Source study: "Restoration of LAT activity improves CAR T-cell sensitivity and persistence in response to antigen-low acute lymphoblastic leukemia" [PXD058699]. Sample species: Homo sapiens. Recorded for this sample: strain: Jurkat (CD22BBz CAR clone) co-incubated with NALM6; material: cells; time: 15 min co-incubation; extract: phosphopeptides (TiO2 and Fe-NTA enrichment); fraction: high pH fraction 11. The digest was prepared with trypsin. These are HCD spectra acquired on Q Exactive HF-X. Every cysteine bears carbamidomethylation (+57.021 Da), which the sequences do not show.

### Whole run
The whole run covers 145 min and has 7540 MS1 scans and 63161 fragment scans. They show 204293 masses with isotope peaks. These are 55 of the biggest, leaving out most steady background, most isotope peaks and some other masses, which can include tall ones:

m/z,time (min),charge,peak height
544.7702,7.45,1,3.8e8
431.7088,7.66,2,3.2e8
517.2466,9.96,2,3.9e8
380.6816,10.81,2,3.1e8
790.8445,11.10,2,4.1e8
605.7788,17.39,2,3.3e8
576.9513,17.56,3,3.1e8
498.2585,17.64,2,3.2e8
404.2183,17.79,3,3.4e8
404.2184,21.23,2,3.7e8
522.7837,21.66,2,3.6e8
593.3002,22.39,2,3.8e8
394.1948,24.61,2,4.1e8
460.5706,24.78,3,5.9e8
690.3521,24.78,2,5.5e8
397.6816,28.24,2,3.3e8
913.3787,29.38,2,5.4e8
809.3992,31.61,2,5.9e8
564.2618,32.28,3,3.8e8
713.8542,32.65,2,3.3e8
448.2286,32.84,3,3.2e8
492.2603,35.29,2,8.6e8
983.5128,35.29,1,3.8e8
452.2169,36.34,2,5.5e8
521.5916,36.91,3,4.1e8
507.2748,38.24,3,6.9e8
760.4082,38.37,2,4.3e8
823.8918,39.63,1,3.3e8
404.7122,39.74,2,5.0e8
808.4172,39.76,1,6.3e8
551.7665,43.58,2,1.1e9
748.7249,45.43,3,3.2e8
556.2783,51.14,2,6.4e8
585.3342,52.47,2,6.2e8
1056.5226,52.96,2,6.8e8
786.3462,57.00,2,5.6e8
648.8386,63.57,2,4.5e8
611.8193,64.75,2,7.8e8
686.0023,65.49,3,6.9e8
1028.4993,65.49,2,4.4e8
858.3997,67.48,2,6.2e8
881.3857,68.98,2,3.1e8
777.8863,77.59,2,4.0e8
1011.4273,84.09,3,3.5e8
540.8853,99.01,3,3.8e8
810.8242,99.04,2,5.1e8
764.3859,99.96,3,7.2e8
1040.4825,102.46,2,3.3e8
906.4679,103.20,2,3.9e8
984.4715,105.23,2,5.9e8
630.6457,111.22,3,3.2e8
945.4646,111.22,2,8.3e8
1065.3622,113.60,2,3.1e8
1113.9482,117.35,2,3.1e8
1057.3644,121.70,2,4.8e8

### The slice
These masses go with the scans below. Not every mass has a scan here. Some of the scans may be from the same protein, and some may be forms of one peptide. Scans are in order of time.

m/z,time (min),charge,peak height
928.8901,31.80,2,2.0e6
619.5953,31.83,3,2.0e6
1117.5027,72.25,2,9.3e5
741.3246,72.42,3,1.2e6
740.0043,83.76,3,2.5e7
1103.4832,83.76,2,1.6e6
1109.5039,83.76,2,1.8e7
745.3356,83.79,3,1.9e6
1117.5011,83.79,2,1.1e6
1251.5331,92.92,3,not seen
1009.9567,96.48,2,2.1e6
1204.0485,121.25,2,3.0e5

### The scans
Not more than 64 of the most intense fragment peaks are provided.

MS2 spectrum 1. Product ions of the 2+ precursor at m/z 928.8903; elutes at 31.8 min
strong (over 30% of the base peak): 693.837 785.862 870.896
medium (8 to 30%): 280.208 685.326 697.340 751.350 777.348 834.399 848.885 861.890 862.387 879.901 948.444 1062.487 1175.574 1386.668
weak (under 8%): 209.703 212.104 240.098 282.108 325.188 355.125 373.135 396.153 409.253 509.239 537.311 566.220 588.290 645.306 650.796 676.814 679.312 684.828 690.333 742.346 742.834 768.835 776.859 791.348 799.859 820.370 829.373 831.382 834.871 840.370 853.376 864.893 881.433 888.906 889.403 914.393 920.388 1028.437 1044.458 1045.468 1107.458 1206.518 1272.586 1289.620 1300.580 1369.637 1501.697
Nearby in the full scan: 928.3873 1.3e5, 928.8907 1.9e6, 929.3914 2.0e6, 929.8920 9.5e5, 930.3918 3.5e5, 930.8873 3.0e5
Candidates:
1. TSS[+79.9663]DPNLNNHCQEVR[+6.0201]: 0.95
Source protein: Phosphatidylinositol-3,5-bisphosphate 3-phosphatase MTMR4 (MTMR4, Q9NYA4)
Identified fragments: 212.104 (int PN), 280.208 (y2), 325.188 (int PNL), 373.135 (b4-H3PO4), 409.253 (y3), 537.311 (y4), 588.290 (y9(2+)), 645.306 (y10(2+)), 684.828 (y11-H2O(2+)), 685.326 (y11-NH3(2+)), 690.333 (int PNLNNH), 693.837 (y11(2+)), 697.340 (y5), 742.346 (y12-H2O(2+)), 742.834 (y12-NH3(2+)), 751.350 (y12(2+)), 785.862 (y13-H3PO4(2+)), 829.373 (y14-H3PO4(2+)), 834.399 (y6), 879.901 (precursor-H3PO4(2+)), 948.444 (y7), 1045.468 (y8-NH3), 1062.487 (y8), 1175.574 (y9), 1272.586 (y10-NH3), 1289.620 (y10), 1369.637 (y11-NH3), 1386.668 (y11), 1501.697 (y12)

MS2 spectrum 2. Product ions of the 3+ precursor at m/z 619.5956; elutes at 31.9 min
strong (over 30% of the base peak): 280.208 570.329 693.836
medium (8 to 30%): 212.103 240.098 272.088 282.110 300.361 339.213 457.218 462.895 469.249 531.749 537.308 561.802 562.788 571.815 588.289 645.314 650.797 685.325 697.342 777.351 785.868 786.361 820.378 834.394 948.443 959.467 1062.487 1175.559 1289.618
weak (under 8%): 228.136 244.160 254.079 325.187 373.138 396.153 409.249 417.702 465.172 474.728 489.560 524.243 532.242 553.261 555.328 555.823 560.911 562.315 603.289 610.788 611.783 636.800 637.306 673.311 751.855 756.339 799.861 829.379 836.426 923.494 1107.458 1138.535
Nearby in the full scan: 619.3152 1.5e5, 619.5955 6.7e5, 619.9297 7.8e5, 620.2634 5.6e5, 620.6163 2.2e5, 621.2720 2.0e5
Same neutral mass as scan 1, at another charge and at about the same time. Recurring here: scan 1's y6, y7, y8, y9, y9(2+), y10, y10(2+) and y11(2+).
Candidates:
1. TSS[+79.9663]DPNLNNHCQEVR[+6.0201]: 0.75
2. TS[+79.9663]SDPNLNNHCQEVR[+6.0201]: 0.20
Source protein: Phosphatidylinositol-3,5-bisphosphate 3-phosphatase MTMR4 (MTMR4, Q9NYA4)
Identified fragments, taking the likeliest candidate: 212.103 (int PN), 228.136 (int NL), 280.208 (y2), 325.187 (int PNL), 373.138 (b4-H3PO4), 409.249 (y3), 417.702 (y6(2+)), 474.728 (y7(2+)), 531.749 (y8(2+)), 537.308 (y4), 588.289 (y9(2+)), 636.800 (y10-NH3(2+)), 637.306 (y10-NH3(2+) isotope), 645.314 (y10(2+)), 685.325 (y11-NH3(2+)), 693.836 (y11(2+)), 697.342 (y5), 785.868 (y13-H3PO4(2+)), 829.379 (y14-H3PO4(2+)), 834.394 (y6), 948.443 (y7), 1062.487 (y8), 1175.559 (y9), 1289.618 (y10)

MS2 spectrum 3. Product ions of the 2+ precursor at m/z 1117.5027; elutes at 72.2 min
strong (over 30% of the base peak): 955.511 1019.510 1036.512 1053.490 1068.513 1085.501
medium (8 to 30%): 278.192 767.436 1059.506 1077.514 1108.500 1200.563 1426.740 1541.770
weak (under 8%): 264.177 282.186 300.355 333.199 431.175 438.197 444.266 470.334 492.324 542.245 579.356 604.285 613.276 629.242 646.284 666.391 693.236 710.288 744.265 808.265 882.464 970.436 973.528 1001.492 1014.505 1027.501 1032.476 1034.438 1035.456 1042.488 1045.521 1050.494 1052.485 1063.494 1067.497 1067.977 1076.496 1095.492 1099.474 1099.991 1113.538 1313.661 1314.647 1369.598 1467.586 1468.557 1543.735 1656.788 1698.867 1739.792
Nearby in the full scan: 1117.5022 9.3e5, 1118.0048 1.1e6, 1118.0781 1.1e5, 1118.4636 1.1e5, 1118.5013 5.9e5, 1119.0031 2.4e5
Candidates:
1. TR[+6.0201]S[+79.9663]M[+15.9949]DDLLSACDTSSPLTR[+6.0201]: 0.85
2. T[+79.9663]R[+6.0201]SM[+15.9949]DDLLSACDTSSPLTR[+6.0201]: 0.15
Source protein: Phosphatidylinositol-3,5-bisphosphate 3-phosphatase MTMR4 (MTMR4, Q9NYA4)
Identified fragments, taking the likeliest candidate: 264.177 (b2), 282.186 (y2), 333.199 (b3-H3PO4), 431.175 (b3), 492.324 (y4), 579.356 (y5), 629.242 (b5-CH4SO), 666.391 (y6), 693.236 (b5), 710.288 (b6-H3PO4), 744.265 (b6-CH4SO), 767.436 (y7), 808.265 (b6), 882.464 (y8), 970.436 (b8-CH4SO), 1034.438 (b8), 1042.488 (y9), 1068.513 (precursor-H3PO4(2+)), 1085.501 (precursor-CH4SO(2+)), 1108.500 (precursor-H2O(2+)), 1113.538 (y10), 1200.563 (y11), 1313.661 (y12), 1369.598 (b12-H3PO4), 1426.740 (y13), 1467.586 (b12), 1541.770 (y14), 1656.788 (y15)

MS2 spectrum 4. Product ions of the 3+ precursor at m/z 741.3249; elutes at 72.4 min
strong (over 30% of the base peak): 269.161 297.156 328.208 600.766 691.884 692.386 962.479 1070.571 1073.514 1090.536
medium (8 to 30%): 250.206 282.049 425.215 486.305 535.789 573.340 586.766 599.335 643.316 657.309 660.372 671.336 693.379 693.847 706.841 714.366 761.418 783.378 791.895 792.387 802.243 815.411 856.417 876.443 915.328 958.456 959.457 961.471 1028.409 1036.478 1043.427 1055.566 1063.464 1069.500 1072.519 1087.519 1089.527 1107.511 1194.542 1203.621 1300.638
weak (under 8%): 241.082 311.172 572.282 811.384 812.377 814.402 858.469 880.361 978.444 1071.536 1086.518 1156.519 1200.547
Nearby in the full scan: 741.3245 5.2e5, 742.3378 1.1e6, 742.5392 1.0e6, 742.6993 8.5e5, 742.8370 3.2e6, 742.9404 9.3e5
Candidates:
1. TRS[+79.9663]M[+15.9949]DDLLSACDTSSPLTR: 0.75
2. T[+79.9663]RSM[+15.9949]DDLLSACDTSSPLTR: 0.25
Source protein: Phosphatidylinositol-3,5-bisphosphate 3-phosphatase MTMR4 (MTMR4, Q9NYA4)
Identified fragments, taking the likeliest candidate: 486.305 (y4), 573.340 (y5), 660.372 (y6), 761.418 (y7), 802.243 (b6), 876.443 (y8), 915.328 (b7), 1028.409 (b8), 1036.478 (y9), 1107.511 (y10), 1194.542 (y11)

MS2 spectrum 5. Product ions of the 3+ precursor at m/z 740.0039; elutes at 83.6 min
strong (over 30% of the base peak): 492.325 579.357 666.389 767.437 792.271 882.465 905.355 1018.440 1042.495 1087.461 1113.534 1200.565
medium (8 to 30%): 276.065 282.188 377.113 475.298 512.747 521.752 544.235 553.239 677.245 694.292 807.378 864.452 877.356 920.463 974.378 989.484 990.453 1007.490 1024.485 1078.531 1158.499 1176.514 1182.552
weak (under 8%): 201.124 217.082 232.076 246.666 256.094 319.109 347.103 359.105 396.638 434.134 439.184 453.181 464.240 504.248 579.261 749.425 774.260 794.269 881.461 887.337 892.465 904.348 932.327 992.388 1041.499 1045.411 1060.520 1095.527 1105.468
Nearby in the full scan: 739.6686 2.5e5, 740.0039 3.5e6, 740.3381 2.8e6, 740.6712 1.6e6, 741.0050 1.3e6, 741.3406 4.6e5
Against scan 3, this peptide measures about 16.00 Da lighter. Recurring here: that scan's y4, y5, y6, y7, y8, y9, y10 and y11. Shifted by that mass: that scan's b5 to 677.245, b6 to 792.271, b8 to 1018.440.
Candidates:
1. TR[+6.0201]S[+79.9663]MDDLLSACDTSSPLTR[+6.0201]: 0.95
Source protein: Phosphatidylinositol-3,5-bisphosphate 3-phosphatase MTMR4 (MTMR4, Q9NYA4)
Identified fragments: 201.124 (int LS), 217.082 (int DT), 232.076 (int AC), 246.666 (y4(2+)), 276.065 (int CD), 282.188 (y2), 319.109 (int SAC), 347.103 (int ACD), 359.105 (int CDT-H2O), 377.113 (int CDT), 396.638 (b6(2+)), 434.134 (int SACD), 453.181 (b7(2+)), 464.240 (b4-H3PO4), 475.298 (y4-NH3), 492.325 (y4), 504.248 (b9-H3PO4(2+)), 512.747 (y9-H2O(2+)), 521.752 (y9(2+)), 544.235 (b9-H2O(2+)), 553.239 (b9(2+)), 579.261 (b5-H3PO4), 579.357 (y5), 666.389 (y6), 677.245 (b5), 694.292 (b6-H3PO4), 749.425 (y7-H2O), 767.437 (y7), 774.260 (b6-H2O), 792.271 (b6), 807.378 (b7-H3PO4), 864.452 (y8-H2O), 877.356 (a7), 882.465 (y8), 887.337 (b7-H2O), 905.355 (b7), 920.463 (b8-H3PO4), 1007.490 (b9-H3PO4), 1018.440 (b8), 1024.485 (y9-H2O), 1042.495 (y9), 1078.531 (b10-H3PO4), 1087.461 (b9-H2O), 1095.527 (y10-H2O), 1105.468 (b9), 1113.534 (y10), 1158.499 (b10-H2O), 1176.514 (b10), 1182.552 (y11-H2O), 1200.565 (y11)

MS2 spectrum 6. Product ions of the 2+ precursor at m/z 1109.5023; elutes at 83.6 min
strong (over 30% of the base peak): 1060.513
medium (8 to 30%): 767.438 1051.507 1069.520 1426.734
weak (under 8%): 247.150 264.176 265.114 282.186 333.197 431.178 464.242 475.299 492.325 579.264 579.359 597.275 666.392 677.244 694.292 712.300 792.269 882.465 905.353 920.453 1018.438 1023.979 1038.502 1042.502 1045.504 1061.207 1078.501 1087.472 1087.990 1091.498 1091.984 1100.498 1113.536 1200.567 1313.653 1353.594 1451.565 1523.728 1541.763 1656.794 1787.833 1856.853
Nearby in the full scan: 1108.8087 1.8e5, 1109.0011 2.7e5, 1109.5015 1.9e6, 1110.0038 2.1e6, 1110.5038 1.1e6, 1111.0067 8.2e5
Same neutral mass as scan 5, in a different charge state and at about the same time. The peaks in common include that scan's y4, y5, y6, y7, y8, y9, y10 and y11.
Candidates:
1. TR[+6.0201]S[+79.9663]MDDLLSACDTSSPLTR[+6.0201]: 0.99
Source protein: Phosphatidylinositol-3,5-bisphosphate 3-phosphatase MTMR4 (MTMR4, Q9NYA4)
Identified fragments: 247.150 (b2-NH3), 264.176 (b2), 282.186 (y2), 333.197 (b3-H3PO4), 431.178 (b3), 464.242 (b4-H3PO4), 475.299 (y4-NH3), 492.325 (y4), 579.264 (b5-H3PO4), 579.359 (y5), 666.392 (y6), 677.244 (b5), 694.292 (b6-H3PO4), 767.438 (y7), 792.269 (b6), 882.465 (y8), 905.353 (b7), 920.453 (b8-H3PO4), 1018.438 (b8), 1042.502 (y9), 1060.513 (precursor-H3PO4(2+)), 1087.472 (b9-H2O), 1100.498 (precursor-H2O(2+)), 1113.536 (y10), 1200.567 (y11), 1313.653 (y12), 1353.594 (b12-H3PO4), 1426.734 (y13), 1451.565 (b12), 1541.763 (y14), 1656.794 (y15), 1787.833 (y16), 1856.853 (y17-H3PO4)

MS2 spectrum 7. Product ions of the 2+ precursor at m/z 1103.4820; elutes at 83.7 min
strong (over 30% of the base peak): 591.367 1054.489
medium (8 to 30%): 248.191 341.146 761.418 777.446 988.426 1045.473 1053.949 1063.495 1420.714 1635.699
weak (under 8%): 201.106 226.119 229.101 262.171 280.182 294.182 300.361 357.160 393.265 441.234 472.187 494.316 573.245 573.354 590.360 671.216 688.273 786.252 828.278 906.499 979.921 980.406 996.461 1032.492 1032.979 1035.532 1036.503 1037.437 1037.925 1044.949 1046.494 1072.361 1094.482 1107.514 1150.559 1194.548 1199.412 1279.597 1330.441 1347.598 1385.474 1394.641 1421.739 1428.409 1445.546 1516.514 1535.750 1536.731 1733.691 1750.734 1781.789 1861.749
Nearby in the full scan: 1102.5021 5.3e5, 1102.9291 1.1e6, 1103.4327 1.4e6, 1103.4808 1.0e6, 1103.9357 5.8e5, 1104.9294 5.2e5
Candidates:
1. T[+79.9663]RSMDDLLSACDTSSPLTR: 0.50
2. TRS[+79.9663]MDDLLSACDTSSPLTR: 0.40
Source protein: Phosphatidylinositol-3,5-bisphosphate 3-phosphatase MTMR4 (MTMR4, Q9NYA4)
Identified fragments, taking the likeliest candidate: 573.245 (b5-H3PO4), 688.273 (b6-H3PO4), 761.418 (y7), 786.252 (b6), 1054.489 (precursor-H3PO4(2+)), 1094.482 (precursor-H2O(2+)), 1107.514 (y10), 1194.548 (y11), 1420.714 (y13), 1445.546 (b12), 1535.750 (y14)

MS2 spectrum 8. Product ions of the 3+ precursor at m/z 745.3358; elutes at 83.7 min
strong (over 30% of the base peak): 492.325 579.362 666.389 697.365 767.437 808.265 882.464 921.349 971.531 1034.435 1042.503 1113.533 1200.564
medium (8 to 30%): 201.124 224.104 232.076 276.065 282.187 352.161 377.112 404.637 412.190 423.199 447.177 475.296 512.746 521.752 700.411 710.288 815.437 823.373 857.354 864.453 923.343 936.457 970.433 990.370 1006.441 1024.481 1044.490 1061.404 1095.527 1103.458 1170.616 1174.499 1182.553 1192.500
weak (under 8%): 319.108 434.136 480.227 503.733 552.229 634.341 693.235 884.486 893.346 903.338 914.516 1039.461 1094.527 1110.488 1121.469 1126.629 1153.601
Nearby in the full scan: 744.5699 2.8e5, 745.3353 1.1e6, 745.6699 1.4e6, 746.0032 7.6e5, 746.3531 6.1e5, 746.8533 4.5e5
Same neutral mass as scan 3, in a different charge state, but 12 min later. Shared peaks include that scan's y4, y5, y6, y7, y8, y9, y10 and y11.
Candidates:
1. TR[+6.0201]S[+79.9663]M[+15.9949]DDLLSACDTSSPLTR[+6.0201]: 0.85
2. T[+79.9663]R[+6.0201]SM[+15.9949]DDLLSACDTSSPLTR[+6.0201]: 0.10
Source protein: Phosphatidylinositol-3,5-bisphosphate 3-phosphatase MTMR4 (MTMR4, Q9NYA4)
Identified fragments, taking the likeliest candidate: 201.124 (int LS), 232.076 (int AC), 276.065 (int CD), 282.187 (y2), 319.108 (int SAC), 377.112 (int CDT), 404.637 (b6(2+)), 412.190 (b7-H3PO4(2+)), 434.136 (int SACD), 475.296 (y4-NH3), 492.325 (y4), 512.746 (y9-H2O(2+)), 521.752 (y9(2+)), 552.229 (b9-H2O(2+)), 579.362 (y5), 666.389 (y6), 693.235 (b5), 710.288 (b6-H3PO4), 767.437 (y7), 808.265 (b6), 823.373 (b7-H3PO4), 857.354 (b7-CH4SO), 864.453 (y8-H2O), 882.464 (y8), 903.338 (b7-H2O), 921.349 (b7), 936.457 (b8-H3PO4), 970.433 (b8-CH4SO), 1006.441 (a8), 1024.481 (y9-H2O), 1034.435 (b8), 1042.503 (y9), 1094.527 (b10-H3PO4), 1095.527 (y10-H2O), 1103.458 (b9-H2O), 1113.533 (y10), 1121.469 (b9), 1174.499 (b10-H2O), 1182.553 (y11-H2O), 1192.500 (b10), 1200.564 (y11)

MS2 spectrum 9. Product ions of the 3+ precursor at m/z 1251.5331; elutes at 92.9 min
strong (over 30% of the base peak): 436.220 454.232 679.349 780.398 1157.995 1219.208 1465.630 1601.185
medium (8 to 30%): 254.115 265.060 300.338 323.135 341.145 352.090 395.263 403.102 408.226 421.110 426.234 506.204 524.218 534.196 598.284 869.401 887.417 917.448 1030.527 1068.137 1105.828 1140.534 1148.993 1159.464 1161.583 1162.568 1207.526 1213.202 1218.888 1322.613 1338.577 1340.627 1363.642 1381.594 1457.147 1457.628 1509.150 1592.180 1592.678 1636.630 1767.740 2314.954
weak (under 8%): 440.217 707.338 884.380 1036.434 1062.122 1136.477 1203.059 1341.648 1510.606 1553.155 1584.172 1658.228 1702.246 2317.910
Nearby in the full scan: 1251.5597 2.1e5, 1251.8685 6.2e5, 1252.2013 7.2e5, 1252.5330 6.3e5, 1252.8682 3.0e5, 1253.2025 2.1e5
Candidates:
1. S[+79.9663]PSSLPSSPASSSSVPFSTDCEDSDMLHTPGAASDR[+6.0201]: 0.80
2. SPS[+79.9663]SLPSSPASSSSVPFSTDCEDSDMLHTPGAASDR[+6.0201]: 0.05
Source protein: Leucine-rich repeat serine/threonine-protein kinase 1 (LRRK1, Q38SD2)
Identified fragments, taking the likeliest candidate: 254.115 (b3-H3PO4), 265.060 (b2), 341.145 (b4-H3PO4), 352.090 (b3), 421.110 (b4-H2O), 436.220 (y4-H2O), 440.217 (int PSSPA), 454.232 (y4), 534.196 (b5-H2O), 679.349 (y7), 780.398 (y8), 884.380 (y16(2+)), 917.448 (y9), 1030.527 (y10), 1148.993 (y21-H2O(2+)), 1157.995 (y21(2+)), 1161.583 (y11), 1207.526 (y22(2+)), 1218.888 (precursor-H3PO4(3+)), 1340.627 (b15-H3PO4), 1363.642 (y13), 1381.594 (y26(2+)), 1465.630 (y28(2+)), 1509.150 (y29(2+)), 1592.180 (y31-H2O(2+)), 1592.678 (y31-NH3(2+)), 1601.185 (y31(2+)), 1767.740 (y16), 2314.954 (y21)

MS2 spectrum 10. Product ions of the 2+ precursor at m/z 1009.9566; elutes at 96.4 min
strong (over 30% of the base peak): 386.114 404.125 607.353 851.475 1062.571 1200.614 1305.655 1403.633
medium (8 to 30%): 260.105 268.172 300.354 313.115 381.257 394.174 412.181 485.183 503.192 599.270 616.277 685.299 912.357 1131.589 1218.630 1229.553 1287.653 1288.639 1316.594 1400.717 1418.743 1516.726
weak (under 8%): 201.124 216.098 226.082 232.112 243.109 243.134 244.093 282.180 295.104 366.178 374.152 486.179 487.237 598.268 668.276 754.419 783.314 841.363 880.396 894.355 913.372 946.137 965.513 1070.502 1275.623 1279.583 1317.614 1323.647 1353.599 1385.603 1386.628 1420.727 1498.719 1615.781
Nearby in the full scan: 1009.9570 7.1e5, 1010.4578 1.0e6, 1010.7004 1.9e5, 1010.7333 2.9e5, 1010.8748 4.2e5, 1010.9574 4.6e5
Candidates:
1. ENCVLSSS[+79.9663]PNPFPEISR[+6.0201]: 0.99
Source protein: Zinc finger protein 8 (ZNF8, P17098)
Identified fragments: 201.124 (int LS), 216.098 (a2), 226.082 (b2-H2O), 232.112 (int CV-CO), 243.134 (int EI), 244.093 (b2), 260.105 (int CV), 268.172 (y2), 374.152 (int NCV), 381.257 (y3), 386.114 (b3-H2O), 404.125 (b3), 485.183 (b4-H2O), 487.237 (int NCVL), 503.192 (b4), 598.268 (b5-H2O), 607.353 (y5), 616.277 (b5), 685.299 (b6-H2O), 754.419 (y6), 851.475 (y7), 965.513 (y8), 1062.571 (y9), 1131.589 (y10-H3PO4), 1218.630 (y11-H3PO4), 1305.655 (y12-H3PO4), 1316.594 (y11), 1403.633 (y12), 1418.743 (y13-H3PO4), 1498.719 (y13-H2O), 1516.726 (y13), 1615.781 (y14)

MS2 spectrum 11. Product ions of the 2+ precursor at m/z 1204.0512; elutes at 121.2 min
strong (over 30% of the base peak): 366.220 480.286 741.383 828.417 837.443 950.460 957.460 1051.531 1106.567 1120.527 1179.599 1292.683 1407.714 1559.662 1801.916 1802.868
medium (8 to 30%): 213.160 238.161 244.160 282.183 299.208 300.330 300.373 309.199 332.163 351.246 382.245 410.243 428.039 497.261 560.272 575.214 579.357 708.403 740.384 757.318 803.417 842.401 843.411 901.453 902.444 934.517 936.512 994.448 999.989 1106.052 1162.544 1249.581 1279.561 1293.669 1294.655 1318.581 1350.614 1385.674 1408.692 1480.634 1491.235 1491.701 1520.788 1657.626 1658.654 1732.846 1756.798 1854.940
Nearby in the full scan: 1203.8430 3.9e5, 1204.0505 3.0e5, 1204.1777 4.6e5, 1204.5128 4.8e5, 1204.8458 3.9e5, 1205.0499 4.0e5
Candidates:
1. VLS[+79.9663]QPS[+79.9663]DLDLQDVEEVEIGR[+6.0201]: 0.99
Source protein: Zinc finger protein GLI4 (GLI4, P10075)
Identified fragments: 213.160 (b2), 238.161 (y2), 282.183 (b3-H3PO4), 351.246 (y3), 410.243 (b4-H3PO4), 480.286 (y4), 579.357 (y5), 708.403 (y6), 837.443 (y7), 901.453 (y16-H3PO4(2+)), 936.512 (y8), 1051.531 (y9), 1179.599 (y10), 1292.683 (y11), 1407.714 (y12), 1520.788 (y13)

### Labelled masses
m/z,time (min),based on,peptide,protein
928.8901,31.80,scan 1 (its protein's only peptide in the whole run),TSS[+79.9663]DPNLNNHCQEVR[+6.0201],MTMR4 (rests on one peptide)
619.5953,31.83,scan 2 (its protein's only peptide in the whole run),TSS[+79.9663]DPNLNNHCQEVR[+6.0201] (site uncertain),MTMR4 (rests on one peptide)
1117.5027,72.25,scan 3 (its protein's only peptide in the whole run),TR[+6.0201]S[+79.9663]M[+15.9949]DDLLSACDTSSPLTR[+6.0201] (site uncertain),MTMR4 (rests on one peptide)
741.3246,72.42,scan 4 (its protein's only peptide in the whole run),TRS[+79.9663]M[+15.9949]DDLLSACDTSSPLTR (site uncertain),MTMR4 (rests on one peptide)
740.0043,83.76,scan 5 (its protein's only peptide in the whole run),TR[+6.0201]S[+79.9663]MDDLLSACDTSSPLTR[+6.0201],MTMR4 (rests on one peptide)
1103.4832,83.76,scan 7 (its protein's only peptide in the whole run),T[+79.9663]RSMDDLLSACDTSSPLTR (site uncertain),MTMR4 (rests on one peptide)
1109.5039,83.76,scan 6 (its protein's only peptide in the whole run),TR[+6.0201]S[+79.9663]MDDLLSACDTSSPLTR[+6.0201],MTMR4 (rests on one peptide)
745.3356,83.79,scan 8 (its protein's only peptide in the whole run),TR[+6.0201]S[+79.9663]M[+15.9949]DDLLSACDTSSPLTR[+6.0201] (site uncertain),MTMR4 (rests on one peptide)
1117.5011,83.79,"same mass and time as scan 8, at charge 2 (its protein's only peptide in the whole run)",TR[+6.0201]S[+79.9663]M[+15.9949]DDLLSACDTSSPLTR[+6.0201] (site uncertain),MTMR4 (rests on one peptide)
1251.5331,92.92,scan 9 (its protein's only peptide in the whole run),S[+79.9663]PSSLPSSPASSSSVPFSTDCEDSDMLHTPGAASDR[+6.0201] (site uncertain),LRRK1 (rests on one peptide)
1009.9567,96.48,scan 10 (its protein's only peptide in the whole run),ENCVLSSS[+79.9663]PNPFPEISR[+6.0201],ZNF8 (rests on one peptide)
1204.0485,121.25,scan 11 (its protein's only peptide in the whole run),VLS[+79.9663]QPS[+79.9663]DLDLQDVEEVEIGR[+6.0201],GLI4 (rests on one peptide)

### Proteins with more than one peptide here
- Scans 1, 2, 3, 4, 5, 6, 7 and 8: 2 peptides of Phosphatidylinositol-3,5-bisphosphate 3-phosphatase MTMR4 (MTMR4, Q9NYA4). These scans cover residues 608-641 of its 1195 residues.